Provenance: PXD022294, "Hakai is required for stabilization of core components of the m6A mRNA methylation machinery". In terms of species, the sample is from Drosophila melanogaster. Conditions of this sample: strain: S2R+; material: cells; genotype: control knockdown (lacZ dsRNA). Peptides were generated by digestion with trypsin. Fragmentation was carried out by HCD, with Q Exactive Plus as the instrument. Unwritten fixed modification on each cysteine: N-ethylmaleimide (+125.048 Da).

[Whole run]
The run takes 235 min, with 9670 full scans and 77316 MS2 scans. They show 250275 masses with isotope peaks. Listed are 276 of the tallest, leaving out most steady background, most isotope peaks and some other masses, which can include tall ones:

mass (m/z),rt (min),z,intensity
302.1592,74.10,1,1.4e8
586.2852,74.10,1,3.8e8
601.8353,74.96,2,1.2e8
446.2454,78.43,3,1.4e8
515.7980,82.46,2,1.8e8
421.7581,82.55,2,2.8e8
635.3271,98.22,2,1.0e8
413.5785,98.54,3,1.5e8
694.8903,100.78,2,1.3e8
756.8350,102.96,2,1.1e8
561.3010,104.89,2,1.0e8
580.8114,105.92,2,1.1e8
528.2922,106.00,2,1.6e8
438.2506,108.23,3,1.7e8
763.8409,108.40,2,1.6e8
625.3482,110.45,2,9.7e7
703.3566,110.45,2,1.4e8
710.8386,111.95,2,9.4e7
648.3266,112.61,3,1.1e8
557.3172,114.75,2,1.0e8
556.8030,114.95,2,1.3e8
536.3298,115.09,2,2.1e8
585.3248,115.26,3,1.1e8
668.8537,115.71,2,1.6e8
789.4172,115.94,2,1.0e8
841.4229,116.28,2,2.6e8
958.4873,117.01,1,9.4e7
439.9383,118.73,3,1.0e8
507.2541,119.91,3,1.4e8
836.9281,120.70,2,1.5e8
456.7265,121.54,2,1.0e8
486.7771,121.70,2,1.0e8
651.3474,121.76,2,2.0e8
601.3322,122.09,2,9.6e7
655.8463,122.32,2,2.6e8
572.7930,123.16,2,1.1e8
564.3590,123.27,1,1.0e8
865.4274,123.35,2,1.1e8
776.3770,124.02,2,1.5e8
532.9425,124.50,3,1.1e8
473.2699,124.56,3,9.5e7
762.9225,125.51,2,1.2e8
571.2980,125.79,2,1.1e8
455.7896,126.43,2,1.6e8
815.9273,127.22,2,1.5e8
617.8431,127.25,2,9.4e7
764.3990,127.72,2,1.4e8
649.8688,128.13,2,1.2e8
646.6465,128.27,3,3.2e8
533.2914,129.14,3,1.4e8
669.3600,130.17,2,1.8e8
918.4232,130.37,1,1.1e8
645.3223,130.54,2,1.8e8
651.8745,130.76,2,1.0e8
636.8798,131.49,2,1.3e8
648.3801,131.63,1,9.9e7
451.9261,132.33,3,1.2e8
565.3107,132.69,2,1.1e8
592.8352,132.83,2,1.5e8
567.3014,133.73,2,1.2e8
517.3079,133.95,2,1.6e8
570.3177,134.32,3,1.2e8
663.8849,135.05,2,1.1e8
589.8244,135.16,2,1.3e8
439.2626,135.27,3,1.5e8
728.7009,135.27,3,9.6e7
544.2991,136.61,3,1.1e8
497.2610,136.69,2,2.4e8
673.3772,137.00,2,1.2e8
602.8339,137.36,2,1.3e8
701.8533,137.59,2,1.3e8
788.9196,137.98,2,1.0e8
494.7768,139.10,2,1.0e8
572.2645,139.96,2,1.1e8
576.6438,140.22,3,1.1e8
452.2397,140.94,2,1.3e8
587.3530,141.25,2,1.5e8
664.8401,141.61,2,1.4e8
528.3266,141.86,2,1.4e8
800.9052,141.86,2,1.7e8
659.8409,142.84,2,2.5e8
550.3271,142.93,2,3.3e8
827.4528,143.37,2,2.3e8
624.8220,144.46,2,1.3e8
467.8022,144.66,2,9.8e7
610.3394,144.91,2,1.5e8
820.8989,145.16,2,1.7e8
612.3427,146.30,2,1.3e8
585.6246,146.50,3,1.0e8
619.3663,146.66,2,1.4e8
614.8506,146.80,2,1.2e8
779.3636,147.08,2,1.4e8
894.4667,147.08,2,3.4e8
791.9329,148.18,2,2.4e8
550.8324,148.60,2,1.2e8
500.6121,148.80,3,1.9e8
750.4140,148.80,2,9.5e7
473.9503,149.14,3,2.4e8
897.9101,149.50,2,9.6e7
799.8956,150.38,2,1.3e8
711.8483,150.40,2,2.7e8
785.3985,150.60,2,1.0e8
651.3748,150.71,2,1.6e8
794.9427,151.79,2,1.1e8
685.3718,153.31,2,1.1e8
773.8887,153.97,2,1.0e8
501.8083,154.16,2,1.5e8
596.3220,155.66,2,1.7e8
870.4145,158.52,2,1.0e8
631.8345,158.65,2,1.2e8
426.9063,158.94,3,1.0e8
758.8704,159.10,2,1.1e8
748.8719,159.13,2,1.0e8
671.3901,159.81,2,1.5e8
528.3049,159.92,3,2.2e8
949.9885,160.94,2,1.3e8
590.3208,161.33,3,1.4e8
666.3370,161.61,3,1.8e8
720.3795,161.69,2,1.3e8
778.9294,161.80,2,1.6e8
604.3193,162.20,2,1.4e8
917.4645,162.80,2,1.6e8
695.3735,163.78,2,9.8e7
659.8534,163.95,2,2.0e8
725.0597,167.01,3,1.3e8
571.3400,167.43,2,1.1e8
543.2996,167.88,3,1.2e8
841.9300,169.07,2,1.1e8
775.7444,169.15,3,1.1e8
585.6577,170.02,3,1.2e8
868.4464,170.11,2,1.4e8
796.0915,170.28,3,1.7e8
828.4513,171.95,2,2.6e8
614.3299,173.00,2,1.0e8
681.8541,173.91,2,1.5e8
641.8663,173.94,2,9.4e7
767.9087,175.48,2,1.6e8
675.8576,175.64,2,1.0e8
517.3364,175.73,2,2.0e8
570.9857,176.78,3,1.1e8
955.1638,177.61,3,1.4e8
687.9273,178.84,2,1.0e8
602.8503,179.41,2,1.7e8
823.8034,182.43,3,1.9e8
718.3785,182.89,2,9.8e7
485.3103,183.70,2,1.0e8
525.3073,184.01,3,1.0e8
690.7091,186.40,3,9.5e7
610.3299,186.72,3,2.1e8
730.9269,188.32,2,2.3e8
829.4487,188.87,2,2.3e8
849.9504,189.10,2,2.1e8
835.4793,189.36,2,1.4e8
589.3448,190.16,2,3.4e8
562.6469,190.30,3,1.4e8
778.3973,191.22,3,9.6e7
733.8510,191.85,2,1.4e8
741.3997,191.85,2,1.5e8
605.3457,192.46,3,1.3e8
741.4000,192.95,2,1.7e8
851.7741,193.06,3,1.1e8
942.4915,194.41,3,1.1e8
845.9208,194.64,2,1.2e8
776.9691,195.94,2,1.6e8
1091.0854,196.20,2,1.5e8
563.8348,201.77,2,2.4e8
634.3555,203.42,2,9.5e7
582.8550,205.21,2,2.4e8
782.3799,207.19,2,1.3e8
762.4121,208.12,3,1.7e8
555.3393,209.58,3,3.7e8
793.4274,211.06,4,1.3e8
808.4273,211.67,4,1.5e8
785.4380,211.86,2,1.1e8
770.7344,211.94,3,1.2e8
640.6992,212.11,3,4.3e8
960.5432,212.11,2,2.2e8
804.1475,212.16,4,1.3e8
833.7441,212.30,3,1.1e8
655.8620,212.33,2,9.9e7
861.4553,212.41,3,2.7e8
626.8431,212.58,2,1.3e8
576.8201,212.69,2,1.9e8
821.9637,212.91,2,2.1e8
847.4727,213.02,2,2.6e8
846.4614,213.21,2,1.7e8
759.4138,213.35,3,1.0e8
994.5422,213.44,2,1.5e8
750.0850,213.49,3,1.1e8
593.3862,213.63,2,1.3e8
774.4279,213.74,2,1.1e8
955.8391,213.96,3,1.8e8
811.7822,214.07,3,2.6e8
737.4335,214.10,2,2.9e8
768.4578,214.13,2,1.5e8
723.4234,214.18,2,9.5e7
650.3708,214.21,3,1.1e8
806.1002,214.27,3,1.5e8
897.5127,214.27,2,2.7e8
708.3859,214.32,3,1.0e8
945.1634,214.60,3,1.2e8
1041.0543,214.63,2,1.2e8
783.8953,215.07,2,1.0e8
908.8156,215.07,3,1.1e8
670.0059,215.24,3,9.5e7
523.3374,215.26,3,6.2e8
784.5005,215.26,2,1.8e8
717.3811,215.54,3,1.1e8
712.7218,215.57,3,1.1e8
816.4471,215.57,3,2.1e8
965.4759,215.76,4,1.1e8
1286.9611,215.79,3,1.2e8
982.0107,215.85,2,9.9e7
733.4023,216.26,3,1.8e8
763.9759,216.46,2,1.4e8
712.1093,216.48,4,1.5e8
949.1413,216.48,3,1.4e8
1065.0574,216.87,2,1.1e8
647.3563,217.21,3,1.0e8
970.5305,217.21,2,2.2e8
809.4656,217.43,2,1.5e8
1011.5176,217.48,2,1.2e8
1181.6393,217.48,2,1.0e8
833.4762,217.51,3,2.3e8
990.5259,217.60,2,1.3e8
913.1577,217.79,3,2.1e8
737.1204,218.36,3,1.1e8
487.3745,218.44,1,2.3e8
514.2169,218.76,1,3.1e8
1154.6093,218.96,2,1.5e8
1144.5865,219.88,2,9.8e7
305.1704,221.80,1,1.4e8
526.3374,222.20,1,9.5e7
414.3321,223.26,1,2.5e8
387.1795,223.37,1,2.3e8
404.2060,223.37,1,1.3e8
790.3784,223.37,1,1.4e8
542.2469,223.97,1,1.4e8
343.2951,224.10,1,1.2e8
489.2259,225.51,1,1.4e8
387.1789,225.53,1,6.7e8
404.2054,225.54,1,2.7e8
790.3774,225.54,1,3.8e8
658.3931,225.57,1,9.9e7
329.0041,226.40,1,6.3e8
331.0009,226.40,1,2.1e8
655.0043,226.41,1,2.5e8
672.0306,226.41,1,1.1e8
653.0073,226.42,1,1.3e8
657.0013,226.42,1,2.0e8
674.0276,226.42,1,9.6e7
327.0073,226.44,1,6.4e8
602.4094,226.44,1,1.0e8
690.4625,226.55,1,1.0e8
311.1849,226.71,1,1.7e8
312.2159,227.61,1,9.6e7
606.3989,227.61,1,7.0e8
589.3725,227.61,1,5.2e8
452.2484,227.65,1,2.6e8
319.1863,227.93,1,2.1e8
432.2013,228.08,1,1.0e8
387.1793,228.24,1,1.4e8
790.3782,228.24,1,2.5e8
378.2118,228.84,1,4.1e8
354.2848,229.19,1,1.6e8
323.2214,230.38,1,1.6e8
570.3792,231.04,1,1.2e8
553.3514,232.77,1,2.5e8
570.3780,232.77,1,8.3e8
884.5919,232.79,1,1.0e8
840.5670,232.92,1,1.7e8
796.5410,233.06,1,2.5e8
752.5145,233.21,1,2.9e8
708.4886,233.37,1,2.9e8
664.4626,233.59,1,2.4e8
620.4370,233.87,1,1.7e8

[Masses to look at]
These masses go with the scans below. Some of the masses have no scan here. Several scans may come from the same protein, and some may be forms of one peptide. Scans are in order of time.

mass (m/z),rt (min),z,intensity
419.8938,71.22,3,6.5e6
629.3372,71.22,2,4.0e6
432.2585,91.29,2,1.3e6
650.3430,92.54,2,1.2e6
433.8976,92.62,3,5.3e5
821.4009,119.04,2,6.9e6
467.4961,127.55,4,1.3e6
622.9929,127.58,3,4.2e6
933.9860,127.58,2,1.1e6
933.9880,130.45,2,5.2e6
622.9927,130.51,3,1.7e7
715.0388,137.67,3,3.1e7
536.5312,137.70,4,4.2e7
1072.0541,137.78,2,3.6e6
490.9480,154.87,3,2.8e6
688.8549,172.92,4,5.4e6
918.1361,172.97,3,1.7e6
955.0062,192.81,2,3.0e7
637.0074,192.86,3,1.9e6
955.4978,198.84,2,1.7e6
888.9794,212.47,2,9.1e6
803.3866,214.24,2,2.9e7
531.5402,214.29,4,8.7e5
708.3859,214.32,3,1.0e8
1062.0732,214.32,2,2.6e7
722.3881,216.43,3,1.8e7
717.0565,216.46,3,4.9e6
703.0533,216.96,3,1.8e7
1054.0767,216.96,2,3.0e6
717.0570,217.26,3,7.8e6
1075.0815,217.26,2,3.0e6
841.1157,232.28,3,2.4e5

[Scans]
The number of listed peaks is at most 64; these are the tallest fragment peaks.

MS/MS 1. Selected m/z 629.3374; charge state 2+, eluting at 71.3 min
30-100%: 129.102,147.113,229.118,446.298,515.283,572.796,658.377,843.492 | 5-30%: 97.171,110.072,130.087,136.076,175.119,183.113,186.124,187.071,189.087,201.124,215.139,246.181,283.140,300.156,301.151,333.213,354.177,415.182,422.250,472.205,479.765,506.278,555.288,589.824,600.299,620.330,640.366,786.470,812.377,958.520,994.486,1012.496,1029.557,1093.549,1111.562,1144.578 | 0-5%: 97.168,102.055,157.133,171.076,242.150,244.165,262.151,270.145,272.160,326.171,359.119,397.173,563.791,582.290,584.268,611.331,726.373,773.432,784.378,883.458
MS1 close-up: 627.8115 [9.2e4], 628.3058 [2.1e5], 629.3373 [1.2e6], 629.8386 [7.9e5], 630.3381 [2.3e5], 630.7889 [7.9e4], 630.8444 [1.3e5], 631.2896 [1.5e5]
Proposed sequence: LDADGKPDLSVK (confidence 99%)
Marked peaks: 515.283 -> y10++, 658.377 -> y6, 572.796 -> y11++, 129.102 -> y1-H2O, 229.118 -> b2, 147.113 -> y1, 446.298 -> y4, 843.492 -> y8, 1029.557 -> y10, 620.330 -> p-H2O++, 201.124 -> a2, 186.124 -> int(GK), 422.250 -> y8++, 130.087 -> y1-NH3, 415.182 -> b4, 958.520 -> y9, 812.377 -> b8, 479.765 -> y9++, 246.181 -> y2, 1111.562 -> b11, 300.156 -> b3, 333.213 -> y3, 1012.496 -> b10, 1144.578 -> y11, 600.299 -> b6, 786.470 -> y7, 994.486 -> b10-H2O, 472.205 -> b5, 506.278 -> y10-H2O++, 1093.549 -> b11-H2O, 187.071 -> int(DA), 640.366 -> y6-H2O, 301.151 -> int(DGK), 582.290 -> b6-H2O, 563.791 -> y11-H2O++, 359.119 -> int(DADG), 397.173 -> b4-H2O, 272.160 -> a3, 326.171 -> int(PDL)

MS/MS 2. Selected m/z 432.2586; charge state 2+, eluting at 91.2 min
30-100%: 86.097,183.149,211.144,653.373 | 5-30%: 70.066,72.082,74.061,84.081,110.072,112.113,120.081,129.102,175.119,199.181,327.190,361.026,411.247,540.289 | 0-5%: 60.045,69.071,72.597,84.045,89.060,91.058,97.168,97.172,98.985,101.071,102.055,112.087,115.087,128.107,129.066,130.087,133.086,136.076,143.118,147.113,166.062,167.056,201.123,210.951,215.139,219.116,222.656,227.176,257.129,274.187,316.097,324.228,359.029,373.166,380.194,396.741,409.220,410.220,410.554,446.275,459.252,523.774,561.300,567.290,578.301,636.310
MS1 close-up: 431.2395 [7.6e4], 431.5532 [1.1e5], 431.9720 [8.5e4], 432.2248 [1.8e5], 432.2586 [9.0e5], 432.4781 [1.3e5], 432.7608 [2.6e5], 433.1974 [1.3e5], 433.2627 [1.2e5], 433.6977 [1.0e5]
Proposed sequence: [+26.0157]-AIIEHVR (confidence 30%)
Marked peaks: 183.149 -> a2, 653.373 -> y5, 86.097 -> imm(L/I), 211.144 -> b2, 540.289 -> y4, 70.066 -> a1, 175.119 -> y1, 72.082 -> imm(V), 411.247 -> y3, 327.190 -> y5++, 110.072 -> imm(H), 199.181 -> int(II-CO), 84.045 -> imm(E-H2O), 102.055 -> imm(E), 274.187 -> y2, 324.228 -> b3, 112.087 -> imm(R-NH3), 227.176 -> int(II), 380.194 -> int(IEH)

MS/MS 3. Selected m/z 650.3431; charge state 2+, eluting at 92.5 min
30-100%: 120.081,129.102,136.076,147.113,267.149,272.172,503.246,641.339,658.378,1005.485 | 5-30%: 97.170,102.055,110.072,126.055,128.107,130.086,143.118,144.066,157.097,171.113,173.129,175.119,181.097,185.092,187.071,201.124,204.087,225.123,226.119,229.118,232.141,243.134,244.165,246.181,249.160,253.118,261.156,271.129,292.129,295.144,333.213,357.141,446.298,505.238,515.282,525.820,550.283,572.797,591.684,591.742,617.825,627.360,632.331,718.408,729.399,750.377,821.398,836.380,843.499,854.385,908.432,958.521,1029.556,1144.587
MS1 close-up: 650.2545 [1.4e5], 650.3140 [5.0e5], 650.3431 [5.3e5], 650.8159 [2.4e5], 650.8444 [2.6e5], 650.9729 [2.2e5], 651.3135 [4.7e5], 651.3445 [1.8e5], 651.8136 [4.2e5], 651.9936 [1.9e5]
Against scan 1, this peptide measures about 42.01 Da heavier. Recurring here: scan 1's y4, y6, y8, y9, y10, y10++, y11 and y11++. Moved by the same mass: scan 1's b2 to 271.129, b8 to 854.385.
Proposed sequence: [+42.0106]-LDADGKPDLSVK (confidence 85%)
Marked peaks: 641.339 -> p-H2O++, 129.102 -> y1-H2O, 658.378 -> y6, 147.113 -> y1, 515.282 -> y10++, 253.118 -> b2-H2O, 128.107 -> a1, 1029.556 -> y10, 271.129 -> b2, 130.086 -> y1-NH3, 446.298 -> y4, 843.499 -> y8, 243.134 -> a2, 958.521 -> y9, 572.797 -> y11++, 333.213 -> y3, 246.181 -> y2, 854.385 -> b8, 1144.587 -> y11, 836.380 -> b8-H2O

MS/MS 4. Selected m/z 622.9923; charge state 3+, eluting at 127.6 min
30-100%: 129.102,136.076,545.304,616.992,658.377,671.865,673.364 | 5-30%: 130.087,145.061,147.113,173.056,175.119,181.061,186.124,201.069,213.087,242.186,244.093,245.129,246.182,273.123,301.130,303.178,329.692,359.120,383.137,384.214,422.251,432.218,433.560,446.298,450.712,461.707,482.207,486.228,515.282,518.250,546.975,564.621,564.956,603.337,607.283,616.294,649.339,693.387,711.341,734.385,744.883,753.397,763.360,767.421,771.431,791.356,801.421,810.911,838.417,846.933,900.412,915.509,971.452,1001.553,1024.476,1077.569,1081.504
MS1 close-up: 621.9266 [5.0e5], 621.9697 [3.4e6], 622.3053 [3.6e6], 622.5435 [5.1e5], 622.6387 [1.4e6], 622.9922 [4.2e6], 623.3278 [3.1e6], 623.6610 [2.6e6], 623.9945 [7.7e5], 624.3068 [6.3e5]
Compared with scan 1, this peptide measures about 609.29 Da heavier. Shared peaks include scan 1's y1, y2, y4, y6, y8++ and y10++. Moved by the same mass: scan 1's b2 to 838.417 (b7 here), b4 to 1024.476 (b9 here), b5 to 1081.504 (b10 here).
Proposed sequence: CPGVKLDADGKPDLSVK (confidence 99%)
Marked peaks: 129.102 -> y1-H2O, 658.377 -> y6, 616.992 -> p-H2O+++, 147.113 -> y1, 693.387 -> y13++, 383.137 -> b3, 446.298 -> y4, 130.087 -> y1-NH3, 201.069 -> a1, 422.251 -> y8++, 838.417 -> b7, 515.282 -> y10++, 1024.476 -> b9, 482.207 -> b4, 771.431 -> y15++, 546.975 -> y16+++, 1081.504 -> b10, 329.692 -> y6++, 711.341 -> b13++, 246.182 -> y2
Another precursor seems to contribute: GDADYHKYLQQLEQR [z=3] - 173.056 -> b2, 175.119 -> y1, 244.093 -> b3, 303.178 -> y2, 359.120 -> b4, 432.218 -> y3, 545.304 -> y4, 673.364 -> y5, 801.421 -> y6, 1077.569 -> y8

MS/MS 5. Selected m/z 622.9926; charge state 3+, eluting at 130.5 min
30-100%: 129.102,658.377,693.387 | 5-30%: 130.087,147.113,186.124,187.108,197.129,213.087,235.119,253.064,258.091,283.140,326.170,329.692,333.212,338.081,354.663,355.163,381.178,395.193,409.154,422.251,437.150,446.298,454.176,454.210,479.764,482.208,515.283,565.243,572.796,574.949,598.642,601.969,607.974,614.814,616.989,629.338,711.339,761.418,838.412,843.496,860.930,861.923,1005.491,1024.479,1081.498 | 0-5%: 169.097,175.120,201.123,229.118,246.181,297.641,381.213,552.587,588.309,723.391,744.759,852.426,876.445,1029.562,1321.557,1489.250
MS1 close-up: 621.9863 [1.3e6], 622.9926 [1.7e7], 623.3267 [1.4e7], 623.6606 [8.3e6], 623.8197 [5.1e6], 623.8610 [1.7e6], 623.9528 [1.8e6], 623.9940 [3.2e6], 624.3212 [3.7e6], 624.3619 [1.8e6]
The same precursor as scan 4, but 3 min later. Shared peaks include scan 4's y1, y2, y4, y6, y6++, y8++, y10++ and y13++.
Proposed sequence: CPGVKLDADGKPDLSVK (confidence 99%)
Marked peaks: 658.377 -> y6, 129.102 -> y1-H2O, 693.387 -> y13++, 422.251 -> y8++, 629.338 -> y12++, 186.124 -> int(GK), 515.283 -> y10++, 1024.479 -> b9, 147.113 -> y1, 446.298 -> y4, 130.087 -> y1-NH3, 838.412 -> b7, 1081.498 -> b10, 329.692 -> y6++, 482.208 -> b4, 479.764 -> y9++, 843.496 -> y8, 454.210 -> a4, 616.989 -> p-H2O+++, 572.796 -> y11++, 333.212 -> y3, 213.087 -> int(PD), 326.170 -> int(PDL), 711.339 -> b13++, 187.108 -> int(SV), 860.930 -> b16++, 723.391 -> b6, 1029.562 -> y10, 201.123 -> int(LS), 246.181 -> y2, 852.426 -> b16-NH3++, 169.097 -> int(SV-H2O), 229.118 -> int(LD)

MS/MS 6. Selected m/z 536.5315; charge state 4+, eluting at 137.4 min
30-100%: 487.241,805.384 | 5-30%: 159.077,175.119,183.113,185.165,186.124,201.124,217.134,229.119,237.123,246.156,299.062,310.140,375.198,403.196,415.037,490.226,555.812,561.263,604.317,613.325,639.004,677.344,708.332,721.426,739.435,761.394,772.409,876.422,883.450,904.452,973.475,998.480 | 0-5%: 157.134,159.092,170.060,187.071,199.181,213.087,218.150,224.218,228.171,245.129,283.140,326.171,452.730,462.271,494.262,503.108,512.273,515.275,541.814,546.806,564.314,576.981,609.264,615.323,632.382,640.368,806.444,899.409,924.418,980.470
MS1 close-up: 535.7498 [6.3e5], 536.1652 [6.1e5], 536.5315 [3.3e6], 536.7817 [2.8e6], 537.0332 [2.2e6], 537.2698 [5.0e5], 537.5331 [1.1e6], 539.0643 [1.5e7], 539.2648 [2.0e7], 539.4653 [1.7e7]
Proposed sequence: LDADGKPDLSVKVPFADEAR (confidence 99%)
Marked peaks: 805.384 -> y7, 403.196 -> y7++, 229.119 -> b2, 201.124 -> a2, 772.409 -> y14++, 561.263 -> y5, 904.452 -> y8, 246.156 -> y2, 186.124 -> int(GK), 677.344 -> y19+++, 708.332 -> y6, 175.119 -> y1, 375.198 -> y3, 639.004 -> y18+++, 217.134 -> int(PF-CO), 159.077 -> int(DA-CO), 490.226 -> y4, 576.981 -> y16+++, 452.730 -> y8++, 187.071 -> int(DA), 228.171 -> int(VK), 640.368 -> int(PDLSVK), 213.087 -> int(PD), 615.323 -> y17+++, 245.129 -> int(PF), 326.171 -> int(PDL), 515.275 -> y14+++, 512.273 -> int(PDLSV)

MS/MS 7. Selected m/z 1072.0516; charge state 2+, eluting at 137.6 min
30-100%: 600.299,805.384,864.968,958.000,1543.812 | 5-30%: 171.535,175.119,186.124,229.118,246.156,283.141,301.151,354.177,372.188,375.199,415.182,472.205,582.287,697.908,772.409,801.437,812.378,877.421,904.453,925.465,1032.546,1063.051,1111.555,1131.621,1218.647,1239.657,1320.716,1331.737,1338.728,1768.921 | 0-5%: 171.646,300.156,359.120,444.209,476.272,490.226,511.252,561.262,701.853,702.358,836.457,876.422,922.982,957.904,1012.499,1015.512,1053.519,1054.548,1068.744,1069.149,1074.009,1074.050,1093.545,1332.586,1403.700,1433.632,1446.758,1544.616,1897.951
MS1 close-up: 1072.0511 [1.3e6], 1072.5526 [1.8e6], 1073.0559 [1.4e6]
The same neutral mass as scan 6, at another charge and at about the same time. Recurring here: that scan's y1, y2, y3, y4, y5, y7, y8 and y14++.
Proposed sequence: LDADGKPDLSVKVPFADEAR (confidence 99%)
Marked peaks: 1543.812 -> y14, 805.384 -> y7, 864.968 -> y16++, 958.000 -> y18++, 600.299 -> b6, 1063.051 -> p-H2O++, 375.199 -> y3, 1338.728 -> b13, 1331.737 -> y12, 812.378 -> b8, 904.453 -> y8, 1032.546 -> y9, 415.182 -> b4, 1218.647 -> y11, 186.124 -> int(GK), 246.156 -> y2, 772.409 -> y14++, 1320.716 -> b13-H2O, 472.205 -> b5, 1239.657 -> b12, 582.287 -> b6-H2O, 925.465 -> b9, 229.118 -> b2, 175.119 -> y1, 1111.555 -> b11, 1768.921 -> b17, 1131.621 -> y10, 372.188 -> int(ADGK), 301.151 -> int(DGK), 490.226 -> y4, 1012.499 -> b10, 300.156 -> b3, 561.262 -> y5, 1015.512 -> y19++, 836.457 -> y15++, 1897.951 -> b18, 444.209 -> a5, 1093.545 -> b11-H2O, 1446.758 -> y13, 359.120 -> int(DADG)

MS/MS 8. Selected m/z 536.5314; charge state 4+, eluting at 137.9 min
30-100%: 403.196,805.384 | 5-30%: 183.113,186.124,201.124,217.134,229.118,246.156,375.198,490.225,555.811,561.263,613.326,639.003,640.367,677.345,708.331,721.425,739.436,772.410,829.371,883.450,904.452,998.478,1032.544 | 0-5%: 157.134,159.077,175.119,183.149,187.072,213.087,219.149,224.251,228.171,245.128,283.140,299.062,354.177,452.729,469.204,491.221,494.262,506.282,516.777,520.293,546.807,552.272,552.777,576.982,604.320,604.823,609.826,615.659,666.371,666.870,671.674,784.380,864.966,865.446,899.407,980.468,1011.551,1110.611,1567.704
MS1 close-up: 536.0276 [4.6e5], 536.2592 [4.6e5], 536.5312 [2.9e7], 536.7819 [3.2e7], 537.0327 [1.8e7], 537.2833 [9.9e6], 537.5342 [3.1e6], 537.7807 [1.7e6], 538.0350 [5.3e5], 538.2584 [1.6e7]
The same precursor as scan 6 and at about the same time. The peaks in common include scan 6's y7, y7++, y8, y8++, y14++, y16+++, y18+++ and y19+++.
Proposed sequence: LDADGKPDLSVKVPFADEAR (confidence 99%)
Marked peaks: 805.384 -> y7, 403.196 -> y7++, 229.118 -> b2, 772.410 -> y14++, 201.124 -> a2, 904.452 -> y8, 561.263 -> y5, 186.124 -> int(GK), 708.331 -> y6, 246.156 -> y2, 677.345 -> y19+++, 639.003 -> y18+++, 490.225 -> y4, 375.198 -> y3, 217.134 -> int(PF-CO), 1032.544 -> y9, 640.367 -> int(PDLSVK), 245.128 -> int(PF), 228.171 -> int(VK), 187.072 -> int(DA), 452.729 -> y8++, 666.870 -> y12++ 13C, 175.119 -> y1, 576.982 -> y16+++, 159.077 -> int(DA-CO), 213.087 -> int(PD), 609.826 -> y11++, 516.777 -> y9++, 666.371 -> y12++, 864.966 -> y16++

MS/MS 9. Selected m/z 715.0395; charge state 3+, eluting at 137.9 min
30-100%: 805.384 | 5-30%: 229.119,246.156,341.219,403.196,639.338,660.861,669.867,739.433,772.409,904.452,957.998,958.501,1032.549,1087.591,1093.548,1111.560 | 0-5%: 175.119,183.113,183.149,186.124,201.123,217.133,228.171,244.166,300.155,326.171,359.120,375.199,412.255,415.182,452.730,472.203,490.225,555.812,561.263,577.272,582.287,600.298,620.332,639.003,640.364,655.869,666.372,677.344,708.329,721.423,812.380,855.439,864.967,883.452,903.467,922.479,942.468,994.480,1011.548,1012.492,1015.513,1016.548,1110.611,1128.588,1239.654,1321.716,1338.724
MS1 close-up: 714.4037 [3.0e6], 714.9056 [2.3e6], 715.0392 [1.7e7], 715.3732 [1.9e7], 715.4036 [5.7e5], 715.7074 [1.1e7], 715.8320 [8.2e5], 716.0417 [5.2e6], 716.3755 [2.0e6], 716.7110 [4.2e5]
The same neutral mass as scan 8, in a different charge state and at about the same time. Shared peaks include that scan's y8, y8++, y9, y12++, y14++, y16++, y18+++ and y19+++.
Proposed sequence: LDADGKPDLSVKVPFADEAR (confidence 99%)
Marked peaks: 805.384 -> y7, 669.867 -> b13++, 403.196 -> y7++, 1111.560 -> b11, 904.452 -> y8, 772.409 -> y14++, 229.119 -> b2, 660.861 -> b13-H2O++, 639.338 -> y18+++ 13C, 958.501 -> y18++ 13C, 246.156 -> y2, 1032.549 -> y9, 1093.548 -> b11-H2O, 957.998 -> y18++, 708.329 -> y6, 375.199 -> y3, 1012.492 -> b10, 666.372 -> y12++, 639.003 -> y18+++, 677.344 -> y19+++, 186.124 -> int(GK), 864.967 -> y16++, 201.123 -> a2, 600.298 -> b6, 1015.513 -> y19++, 415.182 -> b4, 812.380 -> b8, 561.263 -> y5, 1338.724 -> b13, 922.479 -> y17++, 452.730 -> y8++, 620.332 -> b12++, 640.364 -> int(PDLSVK), 175.119 -> y1, 228.171 -> int(VK), 1239.654 -> b12, 359.120 -> int(DADG), 472.203 -> b5, 300.155 -> b3, 994.480 -> b10-H2O, 490.225 -> y4, 582.287 -> b6-H2O, 326.171 -> int(PDL)

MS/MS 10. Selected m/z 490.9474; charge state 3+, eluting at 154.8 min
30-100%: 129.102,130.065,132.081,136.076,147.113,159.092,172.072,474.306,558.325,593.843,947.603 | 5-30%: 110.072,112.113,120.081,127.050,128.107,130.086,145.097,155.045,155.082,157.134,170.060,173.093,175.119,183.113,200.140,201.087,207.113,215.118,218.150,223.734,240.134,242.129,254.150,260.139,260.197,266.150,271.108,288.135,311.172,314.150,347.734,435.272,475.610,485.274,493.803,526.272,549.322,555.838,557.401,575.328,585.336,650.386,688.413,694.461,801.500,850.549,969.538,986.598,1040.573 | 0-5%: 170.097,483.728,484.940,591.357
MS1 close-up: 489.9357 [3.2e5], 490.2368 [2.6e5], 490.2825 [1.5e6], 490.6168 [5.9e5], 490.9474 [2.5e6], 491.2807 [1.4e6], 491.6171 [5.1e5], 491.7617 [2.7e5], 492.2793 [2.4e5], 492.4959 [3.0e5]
Proposed sequence: GNIAESLLREGLAK (confidence 90%)
Marked peaks: 593.843 -> y11++, 558.325 -> y10++, 172.072 -> b2, 147.113 -> y1, 129.102 -> y1-H2O, 130.086 -> y1-NH3, 650.386 -> y12++, 493.803 -> y9++, 155.045 -> b2-NH3, 549.322 -> y10-H2O++, 218.150 -> y2, 200.140 -> y2-H2O, 485.274 -> p-NH3+++, 986.598 -> y9, 484.940 -> p-H2O+++

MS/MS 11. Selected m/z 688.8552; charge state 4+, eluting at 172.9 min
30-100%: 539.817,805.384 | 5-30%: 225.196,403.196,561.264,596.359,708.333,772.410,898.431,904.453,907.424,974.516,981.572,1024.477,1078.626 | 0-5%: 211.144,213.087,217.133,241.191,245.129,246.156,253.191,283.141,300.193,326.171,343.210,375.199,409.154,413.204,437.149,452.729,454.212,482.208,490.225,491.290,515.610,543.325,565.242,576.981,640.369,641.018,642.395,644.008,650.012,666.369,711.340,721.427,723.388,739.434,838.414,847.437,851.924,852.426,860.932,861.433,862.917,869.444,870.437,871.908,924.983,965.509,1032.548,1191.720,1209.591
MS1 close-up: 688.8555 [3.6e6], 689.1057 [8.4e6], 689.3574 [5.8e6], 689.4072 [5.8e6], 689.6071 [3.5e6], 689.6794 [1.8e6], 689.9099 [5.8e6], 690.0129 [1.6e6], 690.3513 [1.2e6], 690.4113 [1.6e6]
Against scan 6, the neutral mass is about 609.29 Da heavier. The peaks in common include that scan's y5, y6, y7, y7++, y8, y8++, y14++ and y16+++. Shifted by that mass: that scan's b2 to 838.414 (b7 here).
Proposed sequence: CPGVKLDADGKPDLSVKVPFADEAR (confidence 99%)
Marked peaks: 805.384 -> y7, 403.196 -> y7++, 772.410 -> y14++, 974.516 -> b18++, 561.264 -> y5, 708.333 -> y6, 1024.477 -> b9, 904.453 -> y8, 924.983 -> b17++, 650.012 -> b18+++, 246.156 -> y2, 375.199 -> y3, 861.433 -> b16++ 13C, 1032.548 -> y9, 838.414 -> b7, 452.729 -> y8++, 666.369 -> y12++, 576.981 -> y16+++, 1209.591 -> b11, 965.509 -> b18-H2O++, 490.225 -> y4, 454.212 -> a4, 860.932 -> b16++, 852.426 -> b16-NH3++, 482.208 -> b4, 711.340 -> b13++, 326.171 -> int(PDL), 640.369 -> int(PDLSVK), 413.204 -> int(PDLS), 723.388 -> b6, 851.924 -> b16-H2O++
Another precursor seems to contribute: SVLPPELVSLPAR [z=2] - 300.193 -> b3, 343.210 -> y3, 543.325 -> y5, 642.395 -> y6, 981.572 -> y9, 1078.626 -> y10

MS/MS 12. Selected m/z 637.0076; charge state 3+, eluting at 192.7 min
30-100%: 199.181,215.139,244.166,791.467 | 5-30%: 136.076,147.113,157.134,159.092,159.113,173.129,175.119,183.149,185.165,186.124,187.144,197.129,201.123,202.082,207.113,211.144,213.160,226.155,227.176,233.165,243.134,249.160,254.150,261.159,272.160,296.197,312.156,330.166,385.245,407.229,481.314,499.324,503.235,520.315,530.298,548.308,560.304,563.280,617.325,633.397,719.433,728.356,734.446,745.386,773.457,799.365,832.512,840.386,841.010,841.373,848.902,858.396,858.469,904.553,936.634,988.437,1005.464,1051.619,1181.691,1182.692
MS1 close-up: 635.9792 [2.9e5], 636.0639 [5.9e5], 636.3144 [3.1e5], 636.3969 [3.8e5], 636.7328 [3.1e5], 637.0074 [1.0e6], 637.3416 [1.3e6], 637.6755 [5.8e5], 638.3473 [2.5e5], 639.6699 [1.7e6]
Proposed sequence: LESVNNSNFIGTILYPK (confidence 99%)
Marked peaks: 791.467 -> y7, 244.166 -> y2, 215.139 -> a2, 243.134 -> b2, 904.553 -> y8, 407.229 -> y3, 520.315 -> y4, 136.076 -> imm(Y), 1005.464 -> b9, 147.113 -> y1, 858.396 -> b8, 312.156 -> b3-H2O, 385.245 -> int(IGTI), 330.166 -> b3, 734.446 -> y6, 988.437 -> b9-NH3, 272.160 -> int(IGT), 840.386 -> b8-H2O, 1051.619 -> y9, 841.373 -> b8-NH3, 233.165 -> int(FI-CO), 254.150 -> int(IGT-H2O), 633.397 -> y5, 773.457 -> y7-H2O, 226.155 -> y2-H2O, 202.082 -> int(NS), 261.159 -> int(FI)
Another precursor seems to contribute: IISIGKLPILLQGPTSAGK [z=3] - 227.176 -> b2, 560.304 -> y6, 617.325 -> y7, 745.386 -> y8, 858.469 -> y9, 1181.691 -> y12

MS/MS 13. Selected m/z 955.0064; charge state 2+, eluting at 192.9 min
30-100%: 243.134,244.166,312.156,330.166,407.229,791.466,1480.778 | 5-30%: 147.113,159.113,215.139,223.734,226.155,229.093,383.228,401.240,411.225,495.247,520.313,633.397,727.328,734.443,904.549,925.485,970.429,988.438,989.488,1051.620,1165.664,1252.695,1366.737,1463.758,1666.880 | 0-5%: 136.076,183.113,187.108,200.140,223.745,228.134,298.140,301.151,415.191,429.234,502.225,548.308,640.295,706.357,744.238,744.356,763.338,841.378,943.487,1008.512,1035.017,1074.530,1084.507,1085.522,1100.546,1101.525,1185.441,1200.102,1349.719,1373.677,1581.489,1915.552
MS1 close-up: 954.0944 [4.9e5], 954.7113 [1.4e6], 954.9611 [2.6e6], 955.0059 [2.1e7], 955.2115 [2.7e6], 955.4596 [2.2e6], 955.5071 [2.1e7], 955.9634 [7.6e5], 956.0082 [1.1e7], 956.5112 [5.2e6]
Same neutral mass as scan 12, at another charge and at about the same time. Recurring here: that scan's y2, y3, y4, y5, y6, y7, y8 and y9.
Proposed sequence: LESVNNSNFIGTILYPK (confidence 99%)
Marked peaks: 244.166 -> y2, 407.229 -> y3, 791.466 -> y7, 1480.778 -> y13, 243.134 -> b2, 330.166 -> b3, 312.156 -> b3-H2O, 1252.695 -> y11, 1165.664 -> y10, 215.139 -> a2, 904.549 -> y8, 1366.737 -> y12, 520.313 -> y4, 1051.620 -> y9, 411.225 -> b4-H2O, 226.155 -> y2-H2O, 633.397 -> y5, 1463.758 -> y13-NH3, 147.113 -> y1, 159.113 -> int(SV-CO), 734.443 -> y6, 229.093 -> int(NN), 401.240 -> a4, 988.438 -> b9-NH3, 1666.880 -> y15, 727.328 -> b7-NH3, 640.295 -> b6-NH3, 187.108 -> int(SV), 744.356 -> b7, 1349.719 -> y12-NH3, 429.234 -> b4, 1100.546 -> b10-H2O, 136.076 -> imm(Y), 1101.525 -> b10-NH3, 301.151 -> int(SVN), 415.191 -> int(SVNN)

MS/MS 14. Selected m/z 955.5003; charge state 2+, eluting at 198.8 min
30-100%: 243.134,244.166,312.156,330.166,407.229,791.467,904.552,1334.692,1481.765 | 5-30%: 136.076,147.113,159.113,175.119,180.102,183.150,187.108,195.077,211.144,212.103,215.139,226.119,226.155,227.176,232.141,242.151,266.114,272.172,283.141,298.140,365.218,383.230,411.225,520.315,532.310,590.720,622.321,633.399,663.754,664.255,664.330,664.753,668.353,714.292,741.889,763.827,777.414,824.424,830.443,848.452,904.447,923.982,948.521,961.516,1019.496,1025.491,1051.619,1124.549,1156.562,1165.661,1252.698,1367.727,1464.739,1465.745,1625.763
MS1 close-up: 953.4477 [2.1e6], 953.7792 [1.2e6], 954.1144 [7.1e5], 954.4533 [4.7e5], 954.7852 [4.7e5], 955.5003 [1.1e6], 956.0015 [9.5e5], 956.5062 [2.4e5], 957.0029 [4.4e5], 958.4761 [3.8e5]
Against scan 12, the neutral mass is about 0.99 Da heavier. Recurring here: that scan's y1, y2, y3, y4, y5, y7, y8 and y9.
Proposed sequence: LESVNN[+0.9840]SNFIGTILYPK (confidence 95%)
Marked peaks: 244.166 -> y2, 791.467 -> y7, 1481.765 -> y13, 407.229 -> y3, 243.134 -> b2, 312.156 -> b3-H2O, 330.166 -> b3, 904.552 -> y8, 147.113 -> y1, 215.139 -> a2, 136.076 -> imm(Y), 1367.727 -> y12, 411.225 -> b4-H2O, 1051.619 -> y9, 1252.698 -> y11, 520.315 -> y4, 1165.661 -> y10, 226.155 -> y2-H2O, 159.113 -> int(SV-CO), 227.176 -> int(IL), 1465.745 -> y13-NH3 13C, 1464.739 -> y13-NH3, 187.108 -> int(SV), 633.399 -> y5

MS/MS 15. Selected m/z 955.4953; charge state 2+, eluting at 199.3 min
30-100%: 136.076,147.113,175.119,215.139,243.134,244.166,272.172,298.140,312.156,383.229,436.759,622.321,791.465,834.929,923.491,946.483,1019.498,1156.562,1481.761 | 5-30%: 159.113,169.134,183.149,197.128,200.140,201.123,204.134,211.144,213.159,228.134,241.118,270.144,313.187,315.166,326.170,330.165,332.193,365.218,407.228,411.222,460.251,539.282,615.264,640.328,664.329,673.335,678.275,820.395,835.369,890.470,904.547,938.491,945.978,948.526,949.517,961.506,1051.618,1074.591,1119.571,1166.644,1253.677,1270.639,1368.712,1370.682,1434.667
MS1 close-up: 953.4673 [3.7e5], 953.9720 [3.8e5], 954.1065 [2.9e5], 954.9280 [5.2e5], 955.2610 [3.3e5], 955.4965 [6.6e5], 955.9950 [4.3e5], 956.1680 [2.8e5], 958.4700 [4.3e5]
Same precursor as scan 14. A modification may sit on another residue here, which would move the fragments between the two sites. Shared peaks include that scan's b3, y1, y2, y3, y7, y8, y9 and y13.
Proposed sequence: LESVNNSN[+0.9840]FIGTILYPK (confidence 99%)
Marked peaks: 244.166 -> y2, 136.076 -> imm(Y), 791.465 -> y7, 147.113 -> y1, 243.134 -> b2, 1481.761 -> y13, 312.156 -> b3-H2O, 215.139 -> a2, 411.222 -> b4-H2O, 407.228 -> y3, 1166.644 -> y10, 330.165 -> b3, 1051.618 -> y9, 1253.677 -> y11, 904.547 -> y8

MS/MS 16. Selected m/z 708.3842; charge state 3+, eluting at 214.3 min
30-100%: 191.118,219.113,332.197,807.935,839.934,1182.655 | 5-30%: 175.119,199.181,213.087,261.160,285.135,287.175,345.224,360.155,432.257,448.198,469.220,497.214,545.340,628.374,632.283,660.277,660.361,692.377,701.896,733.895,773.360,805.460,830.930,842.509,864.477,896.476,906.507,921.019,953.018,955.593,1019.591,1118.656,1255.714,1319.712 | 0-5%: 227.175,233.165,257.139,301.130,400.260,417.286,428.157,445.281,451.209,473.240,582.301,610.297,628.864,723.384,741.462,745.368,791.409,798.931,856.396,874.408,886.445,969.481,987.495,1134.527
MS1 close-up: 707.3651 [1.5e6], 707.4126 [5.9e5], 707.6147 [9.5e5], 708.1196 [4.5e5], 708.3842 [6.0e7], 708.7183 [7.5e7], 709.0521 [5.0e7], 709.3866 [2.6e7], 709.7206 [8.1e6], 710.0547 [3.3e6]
Proposed sequence: AFLLPDFHYITLM[+15.9949]ISGIR (confidence 99%)
Marked peaks: 219.113 -> b2, 839.934 -> y14++, 191.118 -> a2, 332.197 -> b3, 807.935 -> y14-CH4SO++, 1182.655 -> y10, 1019.591 -> y9, 896.476 -> y15++, 906.507 -> y8, 660.277 -> int(PDFHY), 1118.656 -> y10-CH4SO, 497.214 -> int(PDFH), 733.895 -> y12++, 955.593 -> y9-CH4SO, 953.018 -> y16++, 773.360 -> int(PDFHYI), 660.361 -> y11++, 864.477 -> y15-CH4SO++, 842.509 -> y8-CH4SO, 432.257 -> y4, 199.181 -> int(LL-CO), 285.135 -> int(FH), 545.340 -> y5, 628.374 -> y6-CH4SO, 692.377 -> y6, 1319.712 -> y11, 921.019 -> y16-CH4SO++, 701.896 -> y12-CH4SO++, 213.087 -> int(PD), 360.155 -> int(PDF), 805.460 -> y7, 1255.714 -> y11-CH4SO, 175.119 -> y1, 448.198 -> int(FHY), 261.160 -> int(FL), 345.224 -> y3, 830.930 -> y14-H2O++, 741.462 -> y7-CH4SO, 791.409 -> y13++, 233.165 -> int(FL-CO), 445.281 -> b4, 301.130 -> int(HY), 227.175 -> int(LL), 417.286 -> a4, 257.139 -> int(FH-CO), 473.240 -> int(LPDF)

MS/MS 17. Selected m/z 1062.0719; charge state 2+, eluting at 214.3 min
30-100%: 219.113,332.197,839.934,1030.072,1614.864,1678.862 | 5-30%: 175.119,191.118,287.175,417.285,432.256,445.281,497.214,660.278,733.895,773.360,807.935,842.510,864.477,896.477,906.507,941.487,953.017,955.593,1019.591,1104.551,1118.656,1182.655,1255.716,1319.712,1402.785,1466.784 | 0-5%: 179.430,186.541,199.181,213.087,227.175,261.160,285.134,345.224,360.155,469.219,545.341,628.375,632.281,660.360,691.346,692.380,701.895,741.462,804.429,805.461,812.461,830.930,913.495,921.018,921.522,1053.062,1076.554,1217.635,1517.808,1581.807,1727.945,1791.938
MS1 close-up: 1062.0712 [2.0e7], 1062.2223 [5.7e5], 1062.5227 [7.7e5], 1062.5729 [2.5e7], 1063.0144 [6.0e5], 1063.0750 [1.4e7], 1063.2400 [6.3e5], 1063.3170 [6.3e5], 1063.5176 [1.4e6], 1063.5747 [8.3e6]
Same neutral mass as scan 16, at another charge and at about the same time. The peaks in common include scan 16's y9, y10, y11, y11++, y12++, y14++, y15++ and y16++.
Proposed sequence: AFLLPDFHYITLM[+15.9949]ISGIR (confidence 99%)
Marked peaks: 332.197 -> b3, 219.113 -> b2, 1678.862 -> y14, 1614.864 -> y14-CH4SO, 839.934 -> y14++, 1030.072 -> p-CH4SO++, 807.935 -> y14-CH4SO++, 1182.655 -> y10, 1019.591 -> y9, 896.477 -> y15++, 1118.656 -> y10-CH4SO, 906.507 -> y8, 191.118 -> a2, 1319.712 -> y11, 1255.716 -> y11-CH4SO, 955.593 -> y9-CH4SO, 445.281 -> b4, 660.278 -> int(PDFHY), 733.895 -> y12++, 497.214 -> int(PDFH), 864.477 -> y15-CH4SO++, 175.119 -> y1, 941.487 -> b8, 842.510 -> y8-CH4SO, 773.360 -> int(PDFHYI), 1104.551 -> b9, 417.285 -> a4, 432.256 -> y4, 953.017 -> y16++, 1466.784 -> y12, 1402.785 -> y12-CH4SO, 628.375 -> y6-CH4SO, 360.155 -> int(PDF), 660.360 -> y11++, 805.461 -> y7, 345.224 -> y3, 1217.635 -> b10, 285.134 -> int(FH), 1581.807 -> y13, 1517.808 -> y13-CH4SO, 692.380 -> y6, 545.341 -> y5, 1053.062 -> p-H2O++, 913.495 -> a8, 804.429 -> b7, 830.930 -> y14-H2O++, 921.522 -> y16-CH4SO++ 13C, 213.087 -> int(PD), 1076.554 -> a9, 261.160 -> int(FL), 199.181 -> int(LL-CO), 1727.945 -> y15-CH4SO, 741.462 -> y7-CH4SO, 1791.938 -> y15, 701.895 -> y12-CH4SO++, 227.175 -> int(LL), 921.018 -> y16-CH4SO++

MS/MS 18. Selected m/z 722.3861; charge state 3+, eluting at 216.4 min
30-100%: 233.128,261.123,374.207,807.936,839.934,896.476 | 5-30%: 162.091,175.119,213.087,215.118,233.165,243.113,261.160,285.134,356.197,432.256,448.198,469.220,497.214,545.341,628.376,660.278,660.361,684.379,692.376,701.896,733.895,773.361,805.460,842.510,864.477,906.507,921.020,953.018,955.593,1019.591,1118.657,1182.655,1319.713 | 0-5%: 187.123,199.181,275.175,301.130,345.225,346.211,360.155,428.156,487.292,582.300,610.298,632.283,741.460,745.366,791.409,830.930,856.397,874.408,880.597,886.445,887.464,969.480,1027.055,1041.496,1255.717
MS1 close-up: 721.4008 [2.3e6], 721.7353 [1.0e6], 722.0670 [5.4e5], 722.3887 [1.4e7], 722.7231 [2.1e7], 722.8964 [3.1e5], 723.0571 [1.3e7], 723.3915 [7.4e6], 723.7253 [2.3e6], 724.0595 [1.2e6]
Compared with scan 16, the neutral mass is about 42.01 Da heavier. Shared peaks include that scan's y10, y11, y11++, y12++, y13++, y14++, y15++ and y16++. Shifted by that mass: scan 16's b2 to 261.123, b3 to 374.207, b4 to 487.292.
Proposed sequence: [+42.0106]-AFLLPDFHYITLM[+15.9949]ISGIR (confidence 85%)
Marked peaks: 261.123 -> b2, 233.128 -> a2, 839.934 -> y14++, 374.207 -> b3, 807.936 -> y14-CH4SO++, 896.476 -> y15++, 1182.655 -> y10, 1019.591 -> y9, 906.507 -> y8, 1118.657 -> y10-CH4SO, 660.278 -> int(PDFHY), 953.018 -> y16++, 733.895 -> y12++, 955.593 -> y9-CH4SO, 773.361 -> int(PDFHYI), 497.214 -> int(PDFH), 864.477 -> y15-CH4SO++, 842.510 -> y8-CH4SO, 243.113 -> b2-H2O, 660.361 -> y11++, 261.160 -> int(FL), 432.256 -> y4, 692.376 -> y6, 285.134 -> int(FH), 805.460 -> y7, 628.376 -> y6-CH4SO, 545.341 -> y5, 233.165 -> int(FL-CO), 921.020 -> y16-CH4SO++, 1319.713 -> y11, 448.198 -> int(FHY), 356.197 -> b3-H2O, 175.119 -> y1, 701.896 -> y12-CH4SO++, 213.087 -> int(PD), 791.409 -> y13++, 830.930 -> y14-H2O++, 1255.717 -> y11-CH4SO, 301.130 -> int(HY), 487.292 -> b4, 360.155 -> int(PDF), 345.225 -> y3, 887.464 -> y15-H2O++, 741.460 -> y7-CH4SO, 346.211 -> a3

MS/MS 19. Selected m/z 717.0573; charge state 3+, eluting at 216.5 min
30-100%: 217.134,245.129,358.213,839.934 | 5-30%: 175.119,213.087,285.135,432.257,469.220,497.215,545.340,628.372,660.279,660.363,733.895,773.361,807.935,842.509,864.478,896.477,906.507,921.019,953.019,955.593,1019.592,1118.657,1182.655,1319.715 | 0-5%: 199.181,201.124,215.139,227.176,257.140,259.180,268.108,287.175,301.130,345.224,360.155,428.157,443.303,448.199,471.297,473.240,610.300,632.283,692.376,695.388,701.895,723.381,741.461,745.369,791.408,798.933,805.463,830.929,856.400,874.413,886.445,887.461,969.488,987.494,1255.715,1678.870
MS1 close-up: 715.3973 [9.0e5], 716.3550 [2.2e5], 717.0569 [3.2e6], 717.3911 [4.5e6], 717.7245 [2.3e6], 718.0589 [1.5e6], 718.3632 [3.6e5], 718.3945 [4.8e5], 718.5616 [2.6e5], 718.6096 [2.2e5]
Against scan 16, the neutral mass is about 26.02 Da heavier. Shared peaks include that scan's y10, y11, y11++, y12++, y13++, y14++, y15++ and y16++. Moved by the same mass: scan 16's b2 to 245.129, b3 to 358.213, b4 to 471.297.
Proposed sequence: [+26.0157]-AFLLPDFHYITLM[+15.9949]ISGIR (confidence 90%)
Marked peaks: 217.134 -> a2, 245.129 -> b2, 839.934 -> y14++, 358.213 -> b3, 807.935 -> y14-CH4SO++, 1182.655 -> y10, 896.477 -> y15++, 1019.592 -> y9, 906.507 -> y8, 1118.657 -> y10-CH4SO, 953.019 -> y16++, 955.593 -> y9-CH4SO, 660.279 -> int(PDFHY), 864.478 -> y15-CH4SO++, 733.895 -> y12++, 842.509 -> y8-CH4SO, 497.215 -> int(PDFH), 773.361 -> int(PDFHYI), 660.363 -> y11++, 285.135 -> int(FH), 175.119 -> y1, 545.340 -> y5, 432.257 -> y4, 213.087 -> int(PD), 921.019 -> y16-CH4SO++, 1319.715 -> y11, 360.155 -> int(PDF), 805.463 -> y7, 199.181 -> int(LL-CO), 692.376 -> y6, 448.199 -> int(FHY), 701.895 -> y12-CH4SO++, 1255.715 -> y11-CH4SO, 741.461 -> y7-CH4SO, 301.130 -> int(HY), 345.224 -> y3, 830.929 -> y14-H2O++, 227.176 -> int(LL), 791.408 -> y13++, 471.297 -> b4, 1678.870 -> y14, 201.124 -> int(IS), 257.140 -> int(FH-CO), 443.303 -> a4, 215.139 -> int(IT), 473.240 -> int(LPDF)

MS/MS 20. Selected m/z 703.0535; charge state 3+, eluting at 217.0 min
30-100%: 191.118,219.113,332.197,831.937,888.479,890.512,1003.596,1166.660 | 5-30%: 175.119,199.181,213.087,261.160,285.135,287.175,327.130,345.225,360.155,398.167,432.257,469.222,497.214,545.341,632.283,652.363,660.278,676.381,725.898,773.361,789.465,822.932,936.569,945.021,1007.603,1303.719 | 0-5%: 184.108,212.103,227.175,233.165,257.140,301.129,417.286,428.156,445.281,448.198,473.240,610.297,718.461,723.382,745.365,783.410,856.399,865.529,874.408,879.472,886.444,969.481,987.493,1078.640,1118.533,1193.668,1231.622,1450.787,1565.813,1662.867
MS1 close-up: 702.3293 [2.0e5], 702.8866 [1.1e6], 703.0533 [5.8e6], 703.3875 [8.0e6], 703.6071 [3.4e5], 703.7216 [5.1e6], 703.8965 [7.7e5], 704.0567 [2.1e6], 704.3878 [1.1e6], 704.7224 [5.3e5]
Compared with scan 17, the neutral mass is about 15.99 Da lighter. The peaks in common include that scan's b2, b3, b4, y1, y3, y4 and y5. Moved by the same mass: that scan's y6 to 676.381, y7 to 789.465, y8 to 890.512, y9 to 1003.596, y10 to 1166.660.
Proposed sequence: AFLLPDFHYITLMISGIR (confidence 99%)
Marked peaks: 831.937 -> y14++, 219.113 -> b2, 191.118 -> a2, 332.197 -> b3, 1166.660 -> y10, 1003.596 -> y9, 890.512 -> y8, 888.479 -> y15++, 660.278 -> int(PDFHY), 725.898 -> y12++, 676.381 -> y6, 497.214 -> int(PDFH), 652.363 -> y11++, 432.257 -> y4, 945.021 -> y16++, 773.361 -> int(PDFHYI), 545.341 -> y5, 1303.719 -> y11, 789.465 -> y7, 199.181 -> int(LL-CO), 285.135 -> int(FH), 213.087 -> int(PD), 822.932 -> y14-H2O++, 360.155 -> int(PDF), 175.119 -> y1, 345.225 -> y3, 261.160 -> int(FL), 448.198 -> int(FHY), 783.410 -> y13++, 227.175 -> int(LL), 233.165 -> int(FL-CO), 301.129 -> int(HY), 1662.867 -> y14, 445.281 -> b4, 879.472 -> y15-H2O++, 1565.813 -> y13, 417.286 -> a4, 1450.787 -> y12, 257.140 -> int(FH-CO), 473.240 -> int(LPDF)

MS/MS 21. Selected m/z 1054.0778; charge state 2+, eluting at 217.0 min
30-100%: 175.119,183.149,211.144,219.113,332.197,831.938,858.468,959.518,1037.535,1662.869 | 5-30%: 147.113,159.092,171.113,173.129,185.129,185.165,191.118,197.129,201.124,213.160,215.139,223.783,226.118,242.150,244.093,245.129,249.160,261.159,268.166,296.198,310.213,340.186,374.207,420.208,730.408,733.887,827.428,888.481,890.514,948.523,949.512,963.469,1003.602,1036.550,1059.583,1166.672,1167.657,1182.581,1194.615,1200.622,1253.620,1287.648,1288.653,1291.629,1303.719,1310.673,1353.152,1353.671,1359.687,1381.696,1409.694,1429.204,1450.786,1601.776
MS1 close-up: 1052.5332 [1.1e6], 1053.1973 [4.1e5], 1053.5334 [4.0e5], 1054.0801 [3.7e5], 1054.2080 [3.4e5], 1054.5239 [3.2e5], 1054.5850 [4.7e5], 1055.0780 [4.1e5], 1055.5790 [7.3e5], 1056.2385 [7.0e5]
Same neutral mass as scan 20, in a different charge state and at about the same time. Recurring here: scan 20's y8, y9, y10, y11, y12, y14, y14++ and y15++.
Proposed sequence: AFLLPDFHYITLMISGIR (confidence 99%)
Marked peaks: 1662.869 -> y14, 332.197 -> b3, 831.938 -> y14++, 219.113 -> b2, 175.119 -> y1, 1166.672 -> y10, 1303.719 -> y11, 1003.602 -> y9, 890.514 -> y8, 191.118 -> a2, 888.481 -> y15++, 1450.786 -> y12

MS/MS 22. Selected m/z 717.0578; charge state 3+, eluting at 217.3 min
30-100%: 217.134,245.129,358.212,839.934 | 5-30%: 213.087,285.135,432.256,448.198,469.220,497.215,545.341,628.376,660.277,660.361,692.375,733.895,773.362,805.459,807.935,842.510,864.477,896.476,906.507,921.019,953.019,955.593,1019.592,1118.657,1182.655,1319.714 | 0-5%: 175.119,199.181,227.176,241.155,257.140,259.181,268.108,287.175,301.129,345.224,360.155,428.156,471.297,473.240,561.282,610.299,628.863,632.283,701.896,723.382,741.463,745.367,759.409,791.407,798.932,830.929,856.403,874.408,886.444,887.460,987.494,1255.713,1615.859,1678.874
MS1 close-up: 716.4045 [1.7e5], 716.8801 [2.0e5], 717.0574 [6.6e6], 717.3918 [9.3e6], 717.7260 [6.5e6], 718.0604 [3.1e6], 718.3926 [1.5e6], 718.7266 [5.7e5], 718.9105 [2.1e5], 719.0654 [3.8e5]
The same precursor as scan 19. Recurring here: that scan's y11, y11++, y12++, y13++, y14, y14++, y15++ and y16++.
Proposed sequence: [+26.0157]-AFLLPDFHYITLM[+15.9949]ISGIR (confidence 90%)
Marked peaks: 217.134 -> a2, 245.129 -> b2, 839.934 -> y14++, 358.212 -> b3, 807.935 -> y14-CH4SO++, 1019.592 -> y9, 896.476 -> y15++, 1182.655 -> y10, 906.507 -> y8, 1118.657 -> y10-CH4SO, 953.019 -> y16++, 660.277 -> int(PDFHY), 733.895 -> y12++, 660.361 -> y11++, 955.593 -> y9-CH4SO, 842.510 -> y8-CH4SO, 497.215 -> int(PDFH), 773.362 -> int(PDFHYI), 864.477 -> y15-CH4SO++, 432.256 -> y4, 285.135 -> int(FH), 921.019 -> y16-CH4SO++, 805.459 -> y7, 545.341 -> y5, 692.375 -> y6, 628.376 -> y6-CH4SO, 213.087 -> int(PD), 1319.714 -> y11, 448.198 -> int(FHY), 175.119 -> y1, 360.155 -> int(PDF), 199.181 -> int(LL-CO), 1255.713 -> y11-CH4SO, 830.929 -> y14-H2O++, 701.896 -> y12-CH4SO++, 471.297 -> b4, 301.129 -> int(HY), 345.224 -> y3, 741.463 -> y7-CH4SO, 791.407 -> y13++, 227.176 -> int(LL), 1678.874 -> y14, 473.240 -> int(LPDF), 257.140 -> int(FH-CO), 759.409 -> y13-CH4SO++, 561.282 -> int(FHYI)

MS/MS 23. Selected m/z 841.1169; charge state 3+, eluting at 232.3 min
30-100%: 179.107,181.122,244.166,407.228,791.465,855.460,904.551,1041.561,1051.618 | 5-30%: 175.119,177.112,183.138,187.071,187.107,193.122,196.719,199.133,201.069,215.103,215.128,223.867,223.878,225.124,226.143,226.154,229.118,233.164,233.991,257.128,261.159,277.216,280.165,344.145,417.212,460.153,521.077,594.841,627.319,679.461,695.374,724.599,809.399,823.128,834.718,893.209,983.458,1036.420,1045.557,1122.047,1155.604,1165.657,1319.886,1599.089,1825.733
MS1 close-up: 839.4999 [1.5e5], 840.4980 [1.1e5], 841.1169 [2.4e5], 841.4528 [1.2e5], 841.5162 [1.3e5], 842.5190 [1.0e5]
Against scan 12, this peptide measures about 612.33 Da heavier. Shared peaks include scan 12's y2, y3, y7, y8 and y9. Moved by the same mass: that scan's b2 to 855.460 (b7 here).
Proposed sequence: DVEIRLESVNNSNFIGTILYPK (confidence 99%)
Marked peaks: 791.465 -> y7, 904.551 -> y8, 244.166 -> y2, 1041.561 -> b9, 407.228 -> y3, 855.460 -> b7, 1051.618 -> y9, 809.399 -> b14++, 1155.604 -> b10, 187.107 -> a2, 215.103 -> b2, 261.159 -> int(FI), 1165.657 -> y10, 344.145 -> b3, 229.118 -> int(VE), 233.164 -> int(FI-CO), 226.154 -> y2-H2O

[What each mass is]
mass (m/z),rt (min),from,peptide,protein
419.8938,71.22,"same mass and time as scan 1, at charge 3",LDADGKPDLSVK,Tudor-SN
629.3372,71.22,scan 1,LDADGKPDLSVK,Tudor-SN
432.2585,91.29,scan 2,[+26.0157]-AIIEHVR (only a guess),"Tudor-SN, if the peptide is right"
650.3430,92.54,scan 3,[+42.0106]-LDADGKPDLSVK,Tudor-SN
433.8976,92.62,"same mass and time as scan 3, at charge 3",[+42.0106]-LDADGKPDLSVK,Tudor-SN
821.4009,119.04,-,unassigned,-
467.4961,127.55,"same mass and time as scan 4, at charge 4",CPGVKLDADGKPDLSVK,Tudor-SN
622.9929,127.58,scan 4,CPGVKLDADGKPDLSVK,Tudor-SN
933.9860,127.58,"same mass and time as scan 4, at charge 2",CPGVKLDADGKPDLSVK,Tudor-SN
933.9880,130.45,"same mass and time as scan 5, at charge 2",CPGVKLDADGKPDLSVK,Tudor-SN
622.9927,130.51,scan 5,CPGVKLDADGKPDLSVK,Tudor-SN
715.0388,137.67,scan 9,LDADGKPDLSVKVPFADEAR,Tudor-SN
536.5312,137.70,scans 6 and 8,LDADGKPDLSVKVPFADEAR,Tudor-SN
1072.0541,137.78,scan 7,LDADGKPDLSVKVPFADEAR,Tudor-SN
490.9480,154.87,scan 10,GNIAESLLREGLAK,Tudor-SN
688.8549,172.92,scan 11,CPGVKLDADGKPDLSVKVPFADEAR,Tudor-SN
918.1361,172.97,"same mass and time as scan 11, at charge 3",CPGVKLDADGKPDLSVKVPFADEAR,Tudor-SN
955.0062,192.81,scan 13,LESVNNSNFIGTILYPK,Tudor-SN
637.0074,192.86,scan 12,LESVNNSNFIGTILYPK,Tudor-SN
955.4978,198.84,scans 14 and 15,LESVNNSN[+0.9840]FIGTILYPK,Tudor-SN
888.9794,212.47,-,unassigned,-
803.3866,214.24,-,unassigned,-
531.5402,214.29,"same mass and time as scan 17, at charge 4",AFLLPDFHYITLM[+15.9949]ISGIR,Tudor-SN
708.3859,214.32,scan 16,AFLLPDFHYITLM[+15.9949]ISGIR,Tudor-SN
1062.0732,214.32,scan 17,AFLLPDFHYITLM[+15.9949]ISGIR,Tudor-SN
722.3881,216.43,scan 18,[+42.0106]-AFLLPDFHYITLM[+15.9949]ISGIR,Tudor-SN
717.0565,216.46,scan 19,[+26.0157]-AFLLPDFHYITLM[+15.9949]ISGIR,Tudor-SN
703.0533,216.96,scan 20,AFLLPDFHYITLMISGIR,Tudor-SN
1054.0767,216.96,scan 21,AFLLPDFHYITLMISGIR,Tudor-SN
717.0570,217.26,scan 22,[+26.0157]-AFLLPDFHYITLM[+15.9949]ISGIR,Tudor-SN
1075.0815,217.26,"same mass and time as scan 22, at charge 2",[+26.0157]-AFLLPDFHYITLM[+15.9949]ISGIR,Tudor-SN
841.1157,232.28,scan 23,DVEIRLESVNNSNFIGTILYPK,Tudor-SN

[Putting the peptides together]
- Scans 1, 3, 4, 5, 6, 7, 8, 9, 10, 11, 12, 13, 14, 15, 16, 17, 18, 19, 20, 21, 22 and 23: 8 peptides of Staphylococcal nuclease domain-containing protein 1 (Tudor-SN, Q9W0S7). These scans cover residues 212-254 and 265-300 of its 926 residues. Scan 2 may belong here too.